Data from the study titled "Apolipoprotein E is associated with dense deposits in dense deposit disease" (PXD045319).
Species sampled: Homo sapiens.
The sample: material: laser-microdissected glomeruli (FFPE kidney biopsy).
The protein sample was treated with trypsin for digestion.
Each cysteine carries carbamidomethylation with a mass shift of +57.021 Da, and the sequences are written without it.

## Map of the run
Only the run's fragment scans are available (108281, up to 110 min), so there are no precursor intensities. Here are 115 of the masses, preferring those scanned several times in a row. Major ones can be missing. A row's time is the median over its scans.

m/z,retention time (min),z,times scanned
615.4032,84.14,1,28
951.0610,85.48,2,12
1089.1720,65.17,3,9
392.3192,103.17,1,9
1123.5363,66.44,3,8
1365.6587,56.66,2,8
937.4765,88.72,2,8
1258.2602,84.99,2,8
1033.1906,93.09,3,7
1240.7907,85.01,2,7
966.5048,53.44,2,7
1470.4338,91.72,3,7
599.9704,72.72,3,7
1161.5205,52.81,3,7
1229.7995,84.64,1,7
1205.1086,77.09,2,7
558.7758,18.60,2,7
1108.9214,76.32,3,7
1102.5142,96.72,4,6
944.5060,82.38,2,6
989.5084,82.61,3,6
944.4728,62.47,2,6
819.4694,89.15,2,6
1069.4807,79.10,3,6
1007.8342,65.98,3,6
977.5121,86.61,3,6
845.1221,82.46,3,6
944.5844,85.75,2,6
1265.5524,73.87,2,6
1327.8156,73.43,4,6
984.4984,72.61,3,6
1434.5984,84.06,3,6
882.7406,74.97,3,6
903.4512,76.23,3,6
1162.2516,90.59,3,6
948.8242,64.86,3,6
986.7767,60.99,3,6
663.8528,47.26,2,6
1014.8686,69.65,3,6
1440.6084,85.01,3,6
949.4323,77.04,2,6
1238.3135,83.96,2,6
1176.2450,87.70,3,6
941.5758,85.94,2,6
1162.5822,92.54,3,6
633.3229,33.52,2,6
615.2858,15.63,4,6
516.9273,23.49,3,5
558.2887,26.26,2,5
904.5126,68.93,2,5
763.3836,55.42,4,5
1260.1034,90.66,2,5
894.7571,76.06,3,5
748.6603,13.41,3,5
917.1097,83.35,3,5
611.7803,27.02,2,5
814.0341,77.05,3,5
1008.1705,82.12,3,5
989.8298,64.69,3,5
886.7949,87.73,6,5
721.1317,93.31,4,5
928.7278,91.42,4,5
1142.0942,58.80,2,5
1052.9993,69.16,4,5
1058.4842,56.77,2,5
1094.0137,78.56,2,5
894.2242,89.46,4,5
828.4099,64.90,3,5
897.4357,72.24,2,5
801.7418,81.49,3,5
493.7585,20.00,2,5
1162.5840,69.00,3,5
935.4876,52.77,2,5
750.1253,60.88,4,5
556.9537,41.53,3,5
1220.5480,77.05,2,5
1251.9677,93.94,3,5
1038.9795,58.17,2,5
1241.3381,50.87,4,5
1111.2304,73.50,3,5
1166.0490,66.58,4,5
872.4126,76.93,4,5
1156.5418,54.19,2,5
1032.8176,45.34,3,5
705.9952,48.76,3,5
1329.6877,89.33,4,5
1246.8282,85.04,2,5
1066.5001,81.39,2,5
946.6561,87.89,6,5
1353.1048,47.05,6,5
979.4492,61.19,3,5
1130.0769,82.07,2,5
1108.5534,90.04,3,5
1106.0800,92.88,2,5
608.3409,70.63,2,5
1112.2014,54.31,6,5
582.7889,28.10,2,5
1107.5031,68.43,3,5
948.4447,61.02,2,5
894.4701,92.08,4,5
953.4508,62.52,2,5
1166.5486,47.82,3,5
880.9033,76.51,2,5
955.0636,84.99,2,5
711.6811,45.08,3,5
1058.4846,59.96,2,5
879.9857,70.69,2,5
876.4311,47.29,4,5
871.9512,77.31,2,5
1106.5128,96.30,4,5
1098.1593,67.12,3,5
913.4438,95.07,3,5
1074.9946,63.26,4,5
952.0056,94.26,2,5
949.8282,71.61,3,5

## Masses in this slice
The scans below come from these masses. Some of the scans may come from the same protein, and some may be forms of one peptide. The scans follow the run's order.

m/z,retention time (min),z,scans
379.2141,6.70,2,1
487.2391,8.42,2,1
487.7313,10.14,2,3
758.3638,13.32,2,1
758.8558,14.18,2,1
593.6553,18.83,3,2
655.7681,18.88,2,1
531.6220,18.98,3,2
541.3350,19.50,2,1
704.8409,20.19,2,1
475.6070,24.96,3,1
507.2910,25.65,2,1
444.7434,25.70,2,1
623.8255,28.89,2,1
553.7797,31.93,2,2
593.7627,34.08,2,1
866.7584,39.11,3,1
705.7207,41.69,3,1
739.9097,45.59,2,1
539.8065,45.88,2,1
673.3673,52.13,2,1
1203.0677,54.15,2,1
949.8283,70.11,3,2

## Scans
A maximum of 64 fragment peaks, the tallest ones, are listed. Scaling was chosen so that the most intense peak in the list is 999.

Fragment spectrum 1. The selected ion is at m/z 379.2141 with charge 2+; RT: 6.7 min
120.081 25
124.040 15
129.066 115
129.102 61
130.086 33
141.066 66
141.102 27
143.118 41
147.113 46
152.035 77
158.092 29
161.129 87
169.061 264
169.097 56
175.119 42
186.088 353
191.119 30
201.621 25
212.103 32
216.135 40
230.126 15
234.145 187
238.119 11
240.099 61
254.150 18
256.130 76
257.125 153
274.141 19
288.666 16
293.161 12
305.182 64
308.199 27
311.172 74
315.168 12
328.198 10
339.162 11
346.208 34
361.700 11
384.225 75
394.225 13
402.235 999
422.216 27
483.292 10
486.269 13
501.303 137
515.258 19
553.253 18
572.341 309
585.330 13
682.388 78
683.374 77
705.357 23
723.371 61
Proposed peptides:
- GQAVPASK	0.99
Peaks accounted for: 402.24 is y4 | 186.09 is b2 | 572.34 is y6 | 169.06 is b2-NH3 | 234.15 is y2 | 257.13 is b3 | 501.30 is y5 | 682.39 is y7-H2O | 683.37 is y7-NH3 | 256.13 is internal-PAS | 384.23 is y4-H2O | 305.18 is y3 | 240.10 is b3-NH3 | 129.10 is y1-H2O | 169.10 is internal-PA | 147.11 is y1 | 216.14 is y2-H2O | 130.09 is y1-NH3 | 158.09 is a2 | 141.10 is internal-PA-CO | 201.62 is y4²⁺ | 238.12 is internal-PAS-H2O | 483.29 is y5-H2O

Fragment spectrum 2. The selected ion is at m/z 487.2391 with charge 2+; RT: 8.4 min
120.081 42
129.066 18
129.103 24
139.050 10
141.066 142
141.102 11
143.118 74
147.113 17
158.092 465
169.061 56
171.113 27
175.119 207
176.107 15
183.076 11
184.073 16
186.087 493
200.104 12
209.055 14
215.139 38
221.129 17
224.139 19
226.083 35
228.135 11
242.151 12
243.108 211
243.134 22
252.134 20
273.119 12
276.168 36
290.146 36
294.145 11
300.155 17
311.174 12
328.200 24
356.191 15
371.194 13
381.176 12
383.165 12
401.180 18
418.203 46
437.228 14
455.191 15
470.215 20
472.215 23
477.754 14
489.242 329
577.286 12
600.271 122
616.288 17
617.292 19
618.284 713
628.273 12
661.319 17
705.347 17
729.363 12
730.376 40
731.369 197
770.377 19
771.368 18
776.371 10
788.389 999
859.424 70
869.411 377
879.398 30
Proposed peptides:
- NAGIEAQDR	0.99
Peaks accounted for: 788.39 is y7 | 618.28 is y5 | 186.09 is b2 | 158.09 is a2 | 489.24 is y4 | 243.11 is b3 | 175.12 is y1 | 731.37 is y6 | 600.27 is y5-H2O | 143.12 is internal-GI-CO | 859.42 is y8 | 169.06 is b2-NH3 | 418.20 is y3 | 215.14 is internal-IE-CO | 290.15 is y2 | 226.08 is b3-NH3 | 171.11 is internal-GI | 328.20 is a4 | 472.22 is y4-NH3 | 243.13 is internal-IE | 770.38 is y7-H2O | 129.07 is internal-AG | 771.37 is y7-NH3 | 401.18 is y3-NH3 | 300.16 is internal-GIE | 356.19 is b4 | 371.19 is internal-AGIE | 273.12 is y2-NH3 | 200.10 is internal-AQ | 242.15 is internal-AGI

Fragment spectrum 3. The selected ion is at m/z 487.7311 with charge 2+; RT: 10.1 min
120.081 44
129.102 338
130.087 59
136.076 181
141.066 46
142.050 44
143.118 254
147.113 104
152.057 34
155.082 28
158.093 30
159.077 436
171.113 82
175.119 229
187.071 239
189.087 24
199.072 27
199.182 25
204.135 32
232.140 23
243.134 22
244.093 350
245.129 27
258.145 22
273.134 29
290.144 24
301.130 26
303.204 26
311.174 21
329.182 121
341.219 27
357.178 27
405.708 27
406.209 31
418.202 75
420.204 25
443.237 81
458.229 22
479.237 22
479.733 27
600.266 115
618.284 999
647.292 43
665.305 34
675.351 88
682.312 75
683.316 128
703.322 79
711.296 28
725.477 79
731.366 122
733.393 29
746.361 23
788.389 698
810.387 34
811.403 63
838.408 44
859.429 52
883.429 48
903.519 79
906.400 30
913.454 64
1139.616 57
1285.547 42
Against scan 2, the neutral mass is about 0.98 Da heavier. The peaks in common include that scan's y1, y2, y3, y5, y6, y7 and y8. Moved by the same mass: that scan's b2 to 187.07, b3 to 244.09, b4 to 357.18.
Proposed peptides:
- N[+0.9840]AGIEAQDR	0.99
Peaks accounted for: 618.28 is y5 | 788.39 is y7 | 159.08 is a2 | 244.09 is b3 | 143.12 is internal-GI-CO | 187.07 is b2 | 175.12 is y1 | 731.37 is y6 | 329.18 is a4 | 600.27 is y5-H2O | 171.11 is internal-GI | 418.20 is y3 | 859.43 is y8 | 158.09 is y1-NH3 | 357.18 is b4 | 301.13 is y5-NH3²⁺ | 290.14 is y2 | 243.13 is internal-IE

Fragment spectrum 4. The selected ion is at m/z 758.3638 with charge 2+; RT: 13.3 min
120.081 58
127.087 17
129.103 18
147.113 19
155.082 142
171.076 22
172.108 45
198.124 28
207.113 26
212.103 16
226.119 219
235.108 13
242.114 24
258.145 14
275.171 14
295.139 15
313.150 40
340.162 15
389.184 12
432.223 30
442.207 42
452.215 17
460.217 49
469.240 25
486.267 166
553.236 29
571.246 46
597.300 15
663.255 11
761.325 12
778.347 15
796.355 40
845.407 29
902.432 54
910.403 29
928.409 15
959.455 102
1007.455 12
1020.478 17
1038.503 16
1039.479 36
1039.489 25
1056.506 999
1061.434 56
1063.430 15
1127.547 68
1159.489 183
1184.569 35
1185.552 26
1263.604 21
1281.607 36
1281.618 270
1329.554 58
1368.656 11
Proposed peptides:
- FSPGAPGGSGSQPNQK	0.99
Peaks accounted for: 1056.51 is y11 | 1281.62 is y14 | 226.12 is internal-QP | 486.27 is y4 | 155.08 is internal-PG | 959.46 is y10 | 1127.55 is y12 | 120.08 is imm F | 902.43 is y9 | 460.22 is b5 | 442.21 is b5-H2O | 313.15 is internal-SQP | 1039.48 is y11-NH3 | 1184.57 is y13 | 432.22 is a5 | 845.41 is y8 | 198.12 is internal-QP-CO | 207.11 is a2 | 469.24 is y4-NH3 | 242.11 is internal-SPG | 1263.60 is y14-H2O | 147.11 is y1 | 129.10 is y1-H2O | 127.09 is internal-PG-CO | 212.10 is internal-PN | 1038.50 is y11-H2O | 597.30 is y5-NH3 | 340.16 is internal-QPN | 295.14 is internal-SQP-H2O | 258.15 is y2-NH3 | 275.17 is y2 | 235.11 is b2 | 389.18 is b4 | 1368.66 is y15

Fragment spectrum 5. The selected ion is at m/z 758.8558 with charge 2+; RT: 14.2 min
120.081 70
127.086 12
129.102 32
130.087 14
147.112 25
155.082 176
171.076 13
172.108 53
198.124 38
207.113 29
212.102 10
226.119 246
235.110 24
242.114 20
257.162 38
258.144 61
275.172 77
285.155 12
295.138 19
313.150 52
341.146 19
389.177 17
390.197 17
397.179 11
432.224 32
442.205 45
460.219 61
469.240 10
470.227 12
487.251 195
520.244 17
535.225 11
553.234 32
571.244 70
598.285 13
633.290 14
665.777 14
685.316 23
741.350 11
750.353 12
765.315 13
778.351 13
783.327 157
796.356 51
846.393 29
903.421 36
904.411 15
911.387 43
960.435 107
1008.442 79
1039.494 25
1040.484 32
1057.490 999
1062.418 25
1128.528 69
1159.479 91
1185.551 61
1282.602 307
Against scan 4, the neutral mass is about 0.98 Da heavier. Recurring here: scan 4's b2, b4, b5, y1 and y2. Moved by the same mass: that scan's y4 to 487.25, y8 to 846.39, y9 to 903.42, y10 to 960.44, y11 to 1057.49.
Proposed peptides:
- FSPGAPGGSGSQPN[+0.9840]QK	0.98
Peaks accounted for: 1057.49 is y11 | 1282.60 is y14 | 226.12 is internal-QP | 487.25 is y4 | 155.08 is internal-PG | 960.44 is y10 | 275.17 is y2 | 120.08 is imm F | 1128.53 is y12 | 460.22 is b5 | 258.14 is y2-NH3 | 1185.55 is y13 | 313.15 is internal-SQP | 442.21 is b5-H2O | 198.12 is internal-QP-CO | 257.16 is y2-H2O | 903.42 is y9 | 432.22 is a5 | 129.10 is y1-H2O | 207.11 is a2 | 846.39 is y8 | 147.11 is y1 | 1039.49 is y11-H2O | 235.11 is b2 | 685.32 is y15²⁺ | 242.11 is internal-SPG | 341.15 is internal-QPN[+0.9840] | 295.14 is internal-SQP-H2O | 389.18 is b4 | 520.24 is y11-H2O²⁺ | 390.20 is y3 | 633.29 is y14-NH3²⁺ | 130.09 is y1-NH3 | 598.29 is y5-NH3 | 127.09 is internal-PG-CO | 470.23 is y4-NH3 | 741.35 is y7-H2O | 469.24 is y4-H2O | 212.10 is internal-PGG

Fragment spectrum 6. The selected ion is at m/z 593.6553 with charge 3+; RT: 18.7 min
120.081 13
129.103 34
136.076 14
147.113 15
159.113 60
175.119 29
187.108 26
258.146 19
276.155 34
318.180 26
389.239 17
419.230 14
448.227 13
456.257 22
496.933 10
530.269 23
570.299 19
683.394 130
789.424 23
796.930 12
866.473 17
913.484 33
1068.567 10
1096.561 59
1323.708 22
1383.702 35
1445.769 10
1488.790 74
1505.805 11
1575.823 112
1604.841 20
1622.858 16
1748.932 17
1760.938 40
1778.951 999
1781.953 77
Proposed peptides:
- SVSPLRPETEARPPSR	0.90
Peaks accounted for: 1778.95 is precursor | 683.39 is y6 | 1575.82 is y14-NH3 | 1488.79 is y13-NH3 | 159.11 is a2 | 1096.56 is b10 | 913.48 is y8 | 175.12 is y1 | 187.11 is b2 | 456.26 is y4 | 1323.71 is b12 | 1604.84 is b15 | 570.30 is y10²⁺ | 866.47 is b8 | 796.93 is y14²⁺ | 1505.81 is y13 | 1068.57 is a10

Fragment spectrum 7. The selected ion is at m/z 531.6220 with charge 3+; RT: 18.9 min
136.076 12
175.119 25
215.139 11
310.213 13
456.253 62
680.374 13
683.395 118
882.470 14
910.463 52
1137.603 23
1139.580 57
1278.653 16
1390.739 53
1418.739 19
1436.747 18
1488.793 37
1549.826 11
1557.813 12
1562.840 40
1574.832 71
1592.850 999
Relative to scan 6, the neutral mass is about 186.10 Da lighter. The peaks in common include scan 6's y1, y4 and y6. Shifted by that mass: scan 6's b8 to 680.37 (b6 here), b10 to 910.46 (b8 here), b12 to 1137.60 (b10 here), b15 to 1418.74 (b13 here).
Proposed peptides:
- SPLRPETEARPPSR	0.90
Peaks accounted for: 1592.85 is precursor | 683.40 is y6 | 456.25 is y4 | 1139.58 is y10 | 1390.74 is a13 | 910.46 is b8 | 1488.79 is y13-NH3 | 175.12 is y1 | 1137.60 is b10 | 1418.74 is b13 | 1278.65 is y11-NH3 | 882.47 is a8 | 680.37 is b6

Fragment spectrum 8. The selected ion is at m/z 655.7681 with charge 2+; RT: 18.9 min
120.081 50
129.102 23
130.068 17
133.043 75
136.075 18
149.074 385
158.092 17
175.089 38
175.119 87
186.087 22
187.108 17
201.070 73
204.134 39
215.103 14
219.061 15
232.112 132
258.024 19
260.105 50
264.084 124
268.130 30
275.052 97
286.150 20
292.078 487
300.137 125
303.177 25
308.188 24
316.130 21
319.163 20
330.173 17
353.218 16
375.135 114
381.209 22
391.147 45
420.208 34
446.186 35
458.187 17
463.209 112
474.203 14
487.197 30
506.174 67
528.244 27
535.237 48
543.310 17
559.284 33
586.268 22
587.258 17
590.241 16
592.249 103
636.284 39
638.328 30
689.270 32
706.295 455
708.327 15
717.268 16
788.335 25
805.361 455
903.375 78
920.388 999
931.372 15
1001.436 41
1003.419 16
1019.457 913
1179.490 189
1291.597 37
Proposed peptides:
- MCVDVNECQR	0.99
Peaks accounted for: 920.39 is y7 | 1019.46 is y8 | 292.08 is b2 | 706.30 is y5 | 805.36 is y6 | 1179.49 is y9 | 232.11 is internal-CV-CO | 264.08 is a2 | 375.14 is internal-CVD | 463.21 is y3 | 592.25 is y4 | 175.12 is y1 | 133.04 is imm C(cam) | 506.17 is b4 | 260.11 is internal-CV | 391.15 is b3 | 446.19 is y3-NH3 | 689.27 is y5-NH3 | 788.34 is y6-NH3 | 303.18 is y2 | 286.15 is y2-NH3 | 158.09 is y1-NH3 | 187.11 is internal-VD-CO | 458.19 is internal-DVNE | 590.24 is y9²⁺ | 215.10 is internal-VD | 474.20 is internal-CVDV

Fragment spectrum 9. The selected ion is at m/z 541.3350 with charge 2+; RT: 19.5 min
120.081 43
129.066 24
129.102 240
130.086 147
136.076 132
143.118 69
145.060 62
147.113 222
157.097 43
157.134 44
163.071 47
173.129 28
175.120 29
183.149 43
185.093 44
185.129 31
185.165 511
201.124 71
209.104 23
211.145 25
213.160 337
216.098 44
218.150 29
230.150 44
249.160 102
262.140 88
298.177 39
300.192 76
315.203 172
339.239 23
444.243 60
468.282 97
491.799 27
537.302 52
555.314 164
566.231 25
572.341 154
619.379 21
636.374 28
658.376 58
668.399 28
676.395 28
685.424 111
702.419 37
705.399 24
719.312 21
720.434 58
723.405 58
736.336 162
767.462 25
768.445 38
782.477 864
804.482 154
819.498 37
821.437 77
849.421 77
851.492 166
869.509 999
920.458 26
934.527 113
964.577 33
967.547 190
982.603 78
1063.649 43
Proposed peptides:
- VLSPIKEPAK	0.99
Peaks accounted for: 869.51 is y8 | 782.48 is y7 | 185.17 is a2 | 213.16 is b2 | 129.10 is y1-H2O | 147.11 is y1 | 315.20 is y3 | 851.49 is y8-H2O | 555.31 is y5-NH3 | 572.34 is y5 | 130.09 is y1-NH3 | 685.42 is y6 | 468.28 is b9²⁺ | 300.19 is b3 | 201.12 is y2-NH3 | 444.24 is y4 | 185.09 is internal-SP | 183.15 is internal-PI-CO | 157.10 is internal-SP-CO | 298.18 is y3-NH3 | 964.58 is y9-H2O | 218.15 is y2 | 636.37 is internal-PIKEPA | 668.40 is y6-NH3 | 491.80 is y9²⁺ | 211.15 is internal-PI | 767.46 is b7 | 339.24 is internal-PIK

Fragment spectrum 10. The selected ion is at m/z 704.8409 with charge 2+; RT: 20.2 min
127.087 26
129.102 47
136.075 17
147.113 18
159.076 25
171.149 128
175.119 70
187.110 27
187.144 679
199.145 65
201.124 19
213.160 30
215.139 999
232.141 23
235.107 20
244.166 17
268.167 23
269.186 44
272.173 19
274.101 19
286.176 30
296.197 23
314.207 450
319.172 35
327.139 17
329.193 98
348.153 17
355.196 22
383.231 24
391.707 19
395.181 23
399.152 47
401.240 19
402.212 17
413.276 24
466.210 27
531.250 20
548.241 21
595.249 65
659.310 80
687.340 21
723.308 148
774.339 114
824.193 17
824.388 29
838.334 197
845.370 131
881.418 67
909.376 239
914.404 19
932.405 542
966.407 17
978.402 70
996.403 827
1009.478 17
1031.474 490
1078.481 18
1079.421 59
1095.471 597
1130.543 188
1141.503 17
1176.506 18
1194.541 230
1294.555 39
Proposed peptides:
- TLVVSADQEM[+15.9949]SGR	0.99
Peaks accounted for: 215.14 is b2 | 996.40 is y9 | 187.14 is a2 | 1095.47 is y10 | 932.41 is y9-CH4SO | 1031.47 is y10-CH4SO | 314.21 is b3 | 909.38 is y8 | 1194.54 is y11 | 838.33 is y7 | 1130.54 is y11-CH4SO | 723.31 is y6 | 845.37 is y8-CH4SO | 171.15 is internal-VV-CO | 774.34 is y7-CH4SO | 659.31 is y6-CH4SO | 175.12 is y1 | 978.40 is y9-H2O | 595.25 is y5 | 199.15 is internal-VV | 319.17 is y3 | 286.18 is internal-VVS | 213.16 is internal-LV | 466.21 is y4 | 159.08 is internal-SA | 413.28 is b4 | 232.14 is y2 | 296.20 is b3-H2O | 268.17 is internal-VVS-H2O | 548.24 is y10²⁺ | 531.25 is y5-CH4SO | 274.10 is internal-SAD | 402.21 is y4-CH4SO

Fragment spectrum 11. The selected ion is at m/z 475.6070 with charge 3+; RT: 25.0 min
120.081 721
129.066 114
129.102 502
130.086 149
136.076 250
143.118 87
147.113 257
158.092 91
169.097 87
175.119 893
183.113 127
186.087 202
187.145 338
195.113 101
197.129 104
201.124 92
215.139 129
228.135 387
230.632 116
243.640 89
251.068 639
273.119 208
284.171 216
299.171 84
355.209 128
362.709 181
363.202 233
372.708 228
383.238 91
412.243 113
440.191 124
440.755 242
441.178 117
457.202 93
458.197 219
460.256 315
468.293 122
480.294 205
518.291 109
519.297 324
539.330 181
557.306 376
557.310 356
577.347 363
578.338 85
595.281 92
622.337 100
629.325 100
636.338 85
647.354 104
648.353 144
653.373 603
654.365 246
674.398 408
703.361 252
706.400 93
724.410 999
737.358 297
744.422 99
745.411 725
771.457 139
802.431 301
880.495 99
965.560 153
Proposed peptides:
- APPPPPPPPPPPPR[+14.0157]	0.35
Peaks accounted for: 674.40 is y6 | 577.35 is y5 | 557.31 is b6 | 460.26 is b5 | 654.37 is b7 | 363.20 is b4 | 480.29 is y4 | 965.56 is y9 | 771.46 is y7 | 383.24 is y3 | 169.10 is b2

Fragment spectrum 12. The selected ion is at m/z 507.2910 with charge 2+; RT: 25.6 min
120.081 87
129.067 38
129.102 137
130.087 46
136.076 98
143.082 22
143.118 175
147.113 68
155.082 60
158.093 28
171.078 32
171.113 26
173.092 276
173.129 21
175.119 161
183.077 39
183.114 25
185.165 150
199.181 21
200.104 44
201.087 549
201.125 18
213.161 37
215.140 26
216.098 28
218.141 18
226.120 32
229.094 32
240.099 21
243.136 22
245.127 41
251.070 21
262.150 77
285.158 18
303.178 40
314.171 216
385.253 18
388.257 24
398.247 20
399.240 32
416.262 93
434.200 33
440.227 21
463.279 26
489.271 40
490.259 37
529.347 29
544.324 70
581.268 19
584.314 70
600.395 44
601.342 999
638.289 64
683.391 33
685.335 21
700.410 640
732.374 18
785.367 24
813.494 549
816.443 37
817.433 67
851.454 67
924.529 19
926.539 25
Proposed peptides:
- AELVGQLQR	0.99
Peaks accounted for: 601.34 is y5 | 700.41 is y6 | 201.09 is b2 | 813.49 is y7 | 173.09 is a2 | 314.17 is b3 | 175.12 is y1 | 185.17 is internal-LV-CO | 416.26 is y3 | 584.31 is y5-NH3 | 544.32 is y4 | 303.18 is y2 | 183.08 is b2-H2O | 213.16 is internal-LV | 683.39 is y6-NH3 | 399.24 is y3-NH3 | 158.09 is y1-NH3 | 215.14 is internal-EL-CO | 243.14 is internal-EL | 924.53 is y8-H2O | 285.16 is internal-VGQ

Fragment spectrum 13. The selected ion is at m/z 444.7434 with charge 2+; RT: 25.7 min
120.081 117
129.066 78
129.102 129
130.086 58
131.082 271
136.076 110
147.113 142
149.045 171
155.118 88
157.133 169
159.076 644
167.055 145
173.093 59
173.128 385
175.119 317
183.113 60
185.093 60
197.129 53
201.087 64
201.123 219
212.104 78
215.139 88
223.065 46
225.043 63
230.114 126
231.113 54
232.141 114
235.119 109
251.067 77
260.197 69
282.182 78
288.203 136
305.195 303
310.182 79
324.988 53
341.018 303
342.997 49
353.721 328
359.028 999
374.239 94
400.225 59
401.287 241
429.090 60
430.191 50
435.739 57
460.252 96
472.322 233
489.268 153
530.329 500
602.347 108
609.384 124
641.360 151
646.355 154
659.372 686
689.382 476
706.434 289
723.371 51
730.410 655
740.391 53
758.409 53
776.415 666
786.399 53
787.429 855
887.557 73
Proposed peptides:
- QTEELIR	0.95
Peaks accounted for: 659.37 is y5 | 530.33 is y4 | 175.12 is y1 | 401.29 is y3 | 641.36 is y5-H2O | 288.20 is y2 | 230.11 is b2 | 212.10 is b2-H2O | 435.74 is precursor-H2O²⁺

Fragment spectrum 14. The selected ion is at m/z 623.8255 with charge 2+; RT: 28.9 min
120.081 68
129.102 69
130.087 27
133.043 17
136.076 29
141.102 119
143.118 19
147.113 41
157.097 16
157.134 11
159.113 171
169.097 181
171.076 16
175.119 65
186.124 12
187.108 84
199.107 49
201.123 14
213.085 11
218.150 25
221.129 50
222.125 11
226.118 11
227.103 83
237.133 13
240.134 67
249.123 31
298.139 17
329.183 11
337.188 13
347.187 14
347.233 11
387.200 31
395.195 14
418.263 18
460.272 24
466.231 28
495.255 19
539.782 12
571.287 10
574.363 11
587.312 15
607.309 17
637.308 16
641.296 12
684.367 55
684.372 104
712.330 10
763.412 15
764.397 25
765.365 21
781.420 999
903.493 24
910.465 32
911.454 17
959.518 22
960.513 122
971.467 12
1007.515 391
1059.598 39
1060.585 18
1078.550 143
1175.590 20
Proposed peptides:
- APAPQ[+0.9840]PPSLPDR	0.99
Peaks accounted for: 781.42 is y7 | 1007.52 is y9 | 169.10 is b2 | 1078.55 is y10 | 141.10 is a2 | 227.10 is internal-PQ[+0.9840] | 240.13 is b3 | 175.12 is y1 | 684.37 is y6 | 199.11 is internal-PQ[+0.9840]-CO | 910.47 is y8 | 387.20 is y3 | 466.23 is b5 | 764.40 is y7-NH3 | 1175.59 is y11 | 495.26 is y9-H2O²⁺ | 607.31 is internal-PPSLPD | 298.14 is internal-APQ[+0.9840] | 587.31 is y5 | 763.41 is y7-H2O | 201.12 is internal-SL | 395.20 is internal-PAPQ[+0.9840] | 337.19 is b4 | 539.78 is y10²⁺ | 222.13 is b3-H2O | 213.09 is internal-PD

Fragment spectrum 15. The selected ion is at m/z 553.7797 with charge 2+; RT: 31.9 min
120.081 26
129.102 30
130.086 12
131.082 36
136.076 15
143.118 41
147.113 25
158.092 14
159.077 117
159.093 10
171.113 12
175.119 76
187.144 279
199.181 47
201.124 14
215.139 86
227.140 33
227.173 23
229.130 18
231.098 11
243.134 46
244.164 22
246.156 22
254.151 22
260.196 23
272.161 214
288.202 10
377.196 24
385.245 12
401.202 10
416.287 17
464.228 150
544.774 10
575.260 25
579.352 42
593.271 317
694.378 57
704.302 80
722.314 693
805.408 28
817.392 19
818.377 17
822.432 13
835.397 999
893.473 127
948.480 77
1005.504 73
Proposed peptides:
- TGILEESMAR	0.99
Peaks accounted for: 835.40 is y7 | 722.31 is y6 | 593.27 is y5 | 272.16 is b3 | 464.23 is y4 | 159.08 is b2 | 215.14 is internal-LE-CO | 704.30 is y6-H2O | 948.48 is y8 | 175.12 is y1 | 1005.50 is y9 | 199.18 is internal-IL-CO | 243.13 is internal-LE | 143.12 is internal-GI-CO | 131.08 is a2 | 575.26 is y5-H2O | 377.20 is y3 | 227.17 is internal-IL | 246.16 is y2 | 254.15 is b3-H2O | 244.16 is a3 | 817.39 is y7-H2O | 229.13 is y2-NH3 | 818.38 is y7-NH3 | 158.09 is y1-NH3 | 385.25 is b4 | 171.11 is internal-GI | 544.77 is precursor-H2O²⁺

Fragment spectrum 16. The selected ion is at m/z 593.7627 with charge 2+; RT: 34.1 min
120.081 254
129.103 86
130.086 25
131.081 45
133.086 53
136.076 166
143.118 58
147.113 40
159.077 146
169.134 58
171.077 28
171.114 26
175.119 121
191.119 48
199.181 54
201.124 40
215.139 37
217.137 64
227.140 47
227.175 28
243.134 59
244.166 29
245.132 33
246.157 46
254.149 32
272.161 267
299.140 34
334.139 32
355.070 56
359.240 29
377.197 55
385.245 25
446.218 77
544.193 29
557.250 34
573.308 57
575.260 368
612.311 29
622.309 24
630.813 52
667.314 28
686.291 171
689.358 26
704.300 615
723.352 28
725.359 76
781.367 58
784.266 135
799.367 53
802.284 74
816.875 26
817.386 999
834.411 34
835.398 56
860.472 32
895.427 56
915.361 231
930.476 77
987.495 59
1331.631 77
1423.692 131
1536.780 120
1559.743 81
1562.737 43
Against scan 15, this peptide measures about 79.97 Da heavier. The peaks in common include scan 15's b2, b3, b4, y1, y2 and y3. Shifted by that mass: that scan's y4 to 544.19, y6 to 802.28, y7 to 915.36.
Proposed peptides:
- TGILEES[+79.9663]MAR	0.99
Peaks accounted for: 817.39 is y7-H3PO4 | 704.30 is y6-H3PO4 | 575.26 is y5-H3PO4 | 272.16 is b3 | 915.36 is y7 | 159.08 is b2 | 784.27 is y6-H2O | 175.12 is y1 | 446.22 is y4-H3PO4 | 930.48 is y8-H3PO4 | 802.28 is y6 | 987.50 is y9-H3PO4 | 243.13 is internal-LE | 143.12 is internal-GI-CO | 377.20 is y3 | 199.18 is internal-IL-CO | 246.16 is y2 | 131.08 is a2 | 215.14 is internal-LE-CO | 254.15 is b3-H2O | 244.17 is a3 | 544.19 is y4 | 227.18 is internal-IL | 171.11 is internal-GI | 385.25 is b4

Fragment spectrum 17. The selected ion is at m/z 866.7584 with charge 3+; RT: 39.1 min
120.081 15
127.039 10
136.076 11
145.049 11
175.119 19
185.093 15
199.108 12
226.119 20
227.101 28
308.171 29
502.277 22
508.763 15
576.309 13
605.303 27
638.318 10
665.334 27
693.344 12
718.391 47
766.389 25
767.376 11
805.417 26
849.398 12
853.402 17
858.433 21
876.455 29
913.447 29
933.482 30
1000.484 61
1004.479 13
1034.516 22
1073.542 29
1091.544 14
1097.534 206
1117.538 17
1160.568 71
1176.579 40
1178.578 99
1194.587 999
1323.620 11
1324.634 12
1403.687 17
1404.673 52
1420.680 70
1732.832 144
Proposed peptides:
- LGHPEALSAGTGSPQ[+0.9840]PPSFTYAQQR	0.99
Peaks accounted for: 1194.59 is y10 | 1097.53 is y9 | 1178.58 is b13 | 1160.57 is b13-H2O | 1420.68 is y12 | 1000.48 is y8 | 1404.67 is b15 | 718.39 is b7 | 1176.58 is y10-H2O | 933.48 is b10 | 913.45 is y7 | 1073.54 is b12-H2O | 876.46 is b9 | 308.17 is b3 | 227.10 is internal-PE | 665.33 is y5 | 605.30 is b6 | 805.42 is b8 | 766.39 is y6 | 502.28 is y4 | 1034.52 is b11 | 175.12 is y1 | 120.08 is imm F | 185.09 is internal-SP | 508.76 is b11-H2O²⁺ | 1091.54 is b12 | 1324.63 is y11 13C | 199.11 is internal-PE-CO | 1323.62 is y11 | 136.08 is imm Y | 638.32 is b14²⁺

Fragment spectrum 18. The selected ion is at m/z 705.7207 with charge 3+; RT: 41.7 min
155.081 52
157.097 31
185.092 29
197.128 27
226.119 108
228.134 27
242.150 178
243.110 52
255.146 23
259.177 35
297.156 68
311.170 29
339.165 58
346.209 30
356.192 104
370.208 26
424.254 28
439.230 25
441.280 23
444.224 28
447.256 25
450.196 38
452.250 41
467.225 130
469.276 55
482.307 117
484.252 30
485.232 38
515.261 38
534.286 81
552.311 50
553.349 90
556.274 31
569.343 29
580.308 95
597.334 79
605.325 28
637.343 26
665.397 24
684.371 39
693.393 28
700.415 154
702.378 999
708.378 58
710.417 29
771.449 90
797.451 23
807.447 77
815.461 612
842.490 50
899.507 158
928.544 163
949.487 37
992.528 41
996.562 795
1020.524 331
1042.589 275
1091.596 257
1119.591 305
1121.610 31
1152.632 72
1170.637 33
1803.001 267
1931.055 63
Proposed peptides:
- SPQPARPGSAAVPGAAFAPIPR	0.99
Peaks accounted for: 996.56 is y10 | 1020.52 is b11 | 1119.59 is b12 | 1803.00 is y19 | 1091.60 is a12 | 899.51 is y9 | 700.42 is y6 | 482.31 is y4 | 226.12 is internal-PGA | 553.35 is y5 | 771.45 is y7 | 297.16 is internal-QPA | 1931.06 is y20 | 708.38 is b16²⁺ | 842.49 is y8 | 992.53 is a11 | 515.26 is internal-PGAAFA | 949.49 is b10 | 157.10 is a2 | 185.09 is b2 | 444.22 is internal-PGAAF | 637.34 is b6 | 255.15 is y2-NH3
Probable co-eluting peptide: GALQNIIPASTGAAK, charge 2, m/z 706.40; its peaks: 242.15 is b3 | 346.21 is y4 | 370.21 is b4 | 447.26 is y5 | 484.25 is b5 | 534.29 is y6 | 597.33 is b6 | 605.33 is y7 | 702.38 is y8 | 710.42 is b7 | 815.46 is y9 | 928.54 is y10 | 1042.59 is y11

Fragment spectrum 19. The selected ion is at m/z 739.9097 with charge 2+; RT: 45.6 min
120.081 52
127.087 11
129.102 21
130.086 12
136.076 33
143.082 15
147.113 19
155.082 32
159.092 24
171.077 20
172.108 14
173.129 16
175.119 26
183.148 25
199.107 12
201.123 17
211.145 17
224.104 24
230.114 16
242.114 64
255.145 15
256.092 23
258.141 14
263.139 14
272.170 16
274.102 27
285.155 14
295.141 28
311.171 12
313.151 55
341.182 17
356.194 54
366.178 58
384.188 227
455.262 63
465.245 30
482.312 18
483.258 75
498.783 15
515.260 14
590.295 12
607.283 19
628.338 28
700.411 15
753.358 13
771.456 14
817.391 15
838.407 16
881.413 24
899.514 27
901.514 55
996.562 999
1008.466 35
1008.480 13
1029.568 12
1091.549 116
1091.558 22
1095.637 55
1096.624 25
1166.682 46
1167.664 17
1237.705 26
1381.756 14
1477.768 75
Against scan 18, this peptide measures about 636.34 Da lighter. Shared peaks include that scan's y4, y6, y7, y9 and y10. Shifted by that mass: that scan's b10 to 313.15 (b4 here), b11 to 384.19 (b5 here), b12 to 483.26 (b6 here), y19 to 1166.68 (y12 here).
Proposed peptides:
- PGSAAVPGAAFAPIPR	0.99
Peaks accounted for: 996.56 is y10 | 384.19 is b5 | 483.26 is b6 | 242.11 is b3 | 455.26 is a6 | 366.18 is b5-H2O | 1095.64 is y11 | 313.15 is b4 | 356.19 is a5 | 120.08 is imm F | 1166.68 is y12 | 155.08 is b2 | 465.25 is b6-H2O | 295.14 is b4-H2O | 899.51 is y9 | 1237.71 is y13 | 175.12 is y1 | 183.15 is internal-PI-CO | 224.10 is b3-H2O | 482.31 is y4 | 211.15 is internal-PI | 230.11 is internal-SAA | 272.17 is y2 | 255.15 is y2-NH3 | 498.78 is y10²⁺ | 700.41 is y6 | 143.08 is internal-AA | 1381.76 is y15 | 285.16 is a4 | 515.26 is internal-PGAAFA | 771.46 is y7 | 127.09 is a2

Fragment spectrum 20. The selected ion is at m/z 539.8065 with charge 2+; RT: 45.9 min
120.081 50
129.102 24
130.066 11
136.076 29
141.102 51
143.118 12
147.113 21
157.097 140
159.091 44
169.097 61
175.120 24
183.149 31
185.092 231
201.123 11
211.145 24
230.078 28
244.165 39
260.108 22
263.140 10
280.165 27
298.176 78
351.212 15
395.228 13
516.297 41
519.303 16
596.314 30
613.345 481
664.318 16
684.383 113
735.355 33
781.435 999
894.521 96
Proposed peptides:
- SPLPAPPRPF	0.99
Peaks accounted for: 781.44 is y7 | 613.35 is y5 | 185.09 is b2 | 157.10 is a2 | 684.38 is y6 | 894.52 is y8 | 298.18 is b3 | 169.10 is internal-PA | 141.10 is internal-PA-CO | 120.08 is imm F | 516.30 is y4 | 183.15 is internal-PL-CO | 596.31 is y5-NH3 | 280.17 is b3-H2O | 211.15 is internal-PL | 519.30 is internal-PAPPR | 351.21 is internal-PPR | 395.23 is b4 | 263.14 is y2

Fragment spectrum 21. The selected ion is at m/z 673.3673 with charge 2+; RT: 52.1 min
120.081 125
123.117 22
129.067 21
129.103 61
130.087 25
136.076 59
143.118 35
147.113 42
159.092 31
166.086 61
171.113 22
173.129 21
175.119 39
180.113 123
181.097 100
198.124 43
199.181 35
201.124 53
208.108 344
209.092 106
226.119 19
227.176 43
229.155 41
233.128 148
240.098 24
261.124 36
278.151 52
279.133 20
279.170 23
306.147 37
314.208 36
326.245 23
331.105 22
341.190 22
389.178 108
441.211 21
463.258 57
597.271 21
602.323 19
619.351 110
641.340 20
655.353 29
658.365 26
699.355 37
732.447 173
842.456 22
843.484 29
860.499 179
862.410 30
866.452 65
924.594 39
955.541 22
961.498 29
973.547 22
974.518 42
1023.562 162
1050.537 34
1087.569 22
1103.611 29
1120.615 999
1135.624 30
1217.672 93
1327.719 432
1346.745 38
Proposed peptides:
- QPPYQLRPSLF	0.99
Peaks accounted for: 1120.62 is y9 | 208.11 is b2-H2O | 860.50 is y7 | 732.45 is y6 | 1023.56 is y8 | 233.13 is internal-PY-CO | 120.08 is imm F | 619.35 is y5 | 209.09 is b2-NH3 | 1217.67 is y10 | 866.45 is b7-NH3 | 166.09 is y1 | 136.08 is imm Y | 463.26 is y4 | 201.12 is internal-SL | 198.12 is a2 | 306.15 is b3-NH3 | 261.12 is internal-PY | 1050.54 is b9-NH3 | 658.37 is internal-PYQLR | 279.17 is y2 | 341.19 is internal-RPS | 173.13 is internal-SL-CO | 597.27 is b5-NH3 | 226.12 is b2

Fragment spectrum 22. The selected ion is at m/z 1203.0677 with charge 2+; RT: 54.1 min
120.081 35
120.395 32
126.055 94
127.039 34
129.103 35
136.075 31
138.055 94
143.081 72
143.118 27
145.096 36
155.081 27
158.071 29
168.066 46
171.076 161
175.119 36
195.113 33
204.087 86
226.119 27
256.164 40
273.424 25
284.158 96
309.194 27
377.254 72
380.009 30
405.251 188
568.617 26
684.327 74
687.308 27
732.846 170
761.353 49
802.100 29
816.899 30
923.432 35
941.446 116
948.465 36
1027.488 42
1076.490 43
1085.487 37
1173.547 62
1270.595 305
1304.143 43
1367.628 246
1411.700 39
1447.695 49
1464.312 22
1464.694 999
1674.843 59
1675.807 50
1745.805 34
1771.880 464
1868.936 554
Proposed peptides:
- GSSMSSPPPLPPPPPMSPSWSER	0.90
Peaks accounted for: 1464.69 is y13 | 1868.94 is y17 | 1771.88 is y16 | 1270.60 is y11 | 1367.63 is y12 | 405.25 is internal-PPPL | 732.85 is y13²⁺ | 941.45 is b10 | 684.33 is y12²⁺ | 1173.55 is y10 | 1674.84 is y15 | 1447.70 is y13-NH3 | 761.35 is y6 | 1076.49 is y9 | 175.12 is y1 | 923.43 is b10-H2O | 195.11 is internal-PP

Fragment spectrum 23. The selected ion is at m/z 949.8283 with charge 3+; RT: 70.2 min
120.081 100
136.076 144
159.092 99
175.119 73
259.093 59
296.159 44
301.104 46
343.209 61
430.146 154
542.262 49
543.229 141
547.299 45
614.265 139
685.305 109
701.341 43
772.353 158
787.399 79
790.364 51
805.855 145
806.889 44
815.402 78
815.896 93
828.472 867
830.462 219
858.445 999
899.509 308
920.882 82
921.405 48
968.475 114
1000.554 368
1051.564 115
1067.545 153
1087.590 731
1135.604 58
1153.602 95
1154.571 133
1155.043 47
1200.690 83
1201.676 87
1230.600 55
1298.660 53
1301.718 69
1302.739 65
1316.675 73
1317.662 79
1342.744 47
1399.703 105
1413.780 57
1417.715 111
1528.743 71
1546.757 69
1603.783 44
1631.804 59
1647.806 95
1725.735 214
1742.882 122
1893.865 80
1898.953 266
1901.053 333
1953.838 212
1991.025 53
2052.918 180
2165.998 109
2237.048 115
Proposed peptides:
- RPLGN[+0.9840]FTAPPTYTETLSTAPLASWVR	0.90
Peaks accounted for: 858.45 is b8 | 828.47 is y7 | 1087.59 is y10 | 1000.55 is y9 | 899.51 is y8 | 136.08 is imm Y | 1742.88 is b16-H2O | 1417.72 is b13 | 1399.70 is b13-H2O | 120.08 is imm F | 159.09 is imm W | 1647.81 is b15 | 1153.60 is b11 | 815.90 is b15-NH3²⁺ | 787.40 is b7 | 815.40 is b15-H2O²⁺ | 175.12 is y1 | 1316.68 is b12 | 1528.74 is b14-H2O | 1301.72 is y12 | 1546.76 is b14 | 1135.60 is b11-H2O | 1298.66 is b12-H2O | 547.30 is y4 | 296.16 is internal-PPT

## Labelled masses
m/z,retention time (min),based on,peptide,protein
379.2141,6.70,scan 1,GQAVPASK,SYNPO (or a close relative)
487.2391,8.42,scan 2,NAGIEAQDR,SYNPO
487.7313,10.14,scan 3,N[+0.9840]AGIEAQDR,SYNPO
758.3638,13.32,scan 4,FSPGAPGGSGSQPNQK,ZYX
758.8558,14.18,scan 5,FSPGAPGGSGSQPN[+0.9840]QK,ZYX
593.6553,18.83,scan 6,SVSPLRPETEARPPSR,SYNPO
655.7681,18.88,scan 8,MCVDVNECQR,FBLN1
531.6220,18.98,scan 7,SPLRPETEARPPSR,SYNPO
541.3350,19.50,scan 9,VLSPIKEPAK,SYNPO (or a close relative)
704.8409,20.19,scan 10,TLVVSADQEM[+15.9949]SGR,SYNPO (or a close relative)
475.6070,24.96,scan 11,APPPPPPPPPPPPR[+14.0157] (only a guess),"SYNPO, if the peptide is right"
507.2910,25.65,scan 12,AELVGQLQR,LHPP
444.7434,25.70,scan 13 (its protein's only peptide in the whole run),QTEELIR,ARHGEF15 (rests on one peptide)
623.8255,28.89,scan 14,APAPQ[+0.9840]PPSLPDR,SYNPO (or a close relative)
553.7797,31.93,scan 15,TGILEESMAR,SYNPO (or a close relative)
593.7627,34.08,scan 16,TGILEES[+79.9663]MAR,SYNPO (or a close relative)
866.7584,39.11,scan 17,LGHPEALSAGTGSPQ[+0.9840]PPSFTYAQQR,ZYX
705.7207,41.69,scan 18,SPQPARPGSAAVPGAAFAPIPR,SYNPO
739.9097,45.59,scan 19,PGSAAVPGAAFAPIPR,SYNPO
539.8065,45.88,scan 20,SPLPAPPRPF,SYNPO
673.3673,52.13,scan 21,QPPYQLRPSLF,SYNPO (or a close relative)
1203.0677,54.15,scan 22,GSSMSSPPPLPPPPPMSPSWSER,SYNPO
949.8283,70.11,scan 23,RPLGN[+0.9840]FTAPPTYTETLSTAPLASWVR,SYNPO (or a close relative)

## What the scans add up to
- Scans 1, 2, 3, 6, 7, 9, 10, 14, 15, 16, 18, 19, 20, 21, 22 and 23: 14 peptides of Isoform 2 of Synaptopodin (SYNPO, Q8N3V7-2). These scans cover residues 200-212, 269-280, 310-335, 356-373, 562-582, 670-678, 713-751, 804-825 and 840-849 of its 903 residues. 7 of the peptides could also come from a close relative. Scan 11 may belong here too.
- Scans 4, 5 and 17: 2 peptides of Zyxin (ZYX, Q15942). These scans cover residues 280-320 of its 572 residues.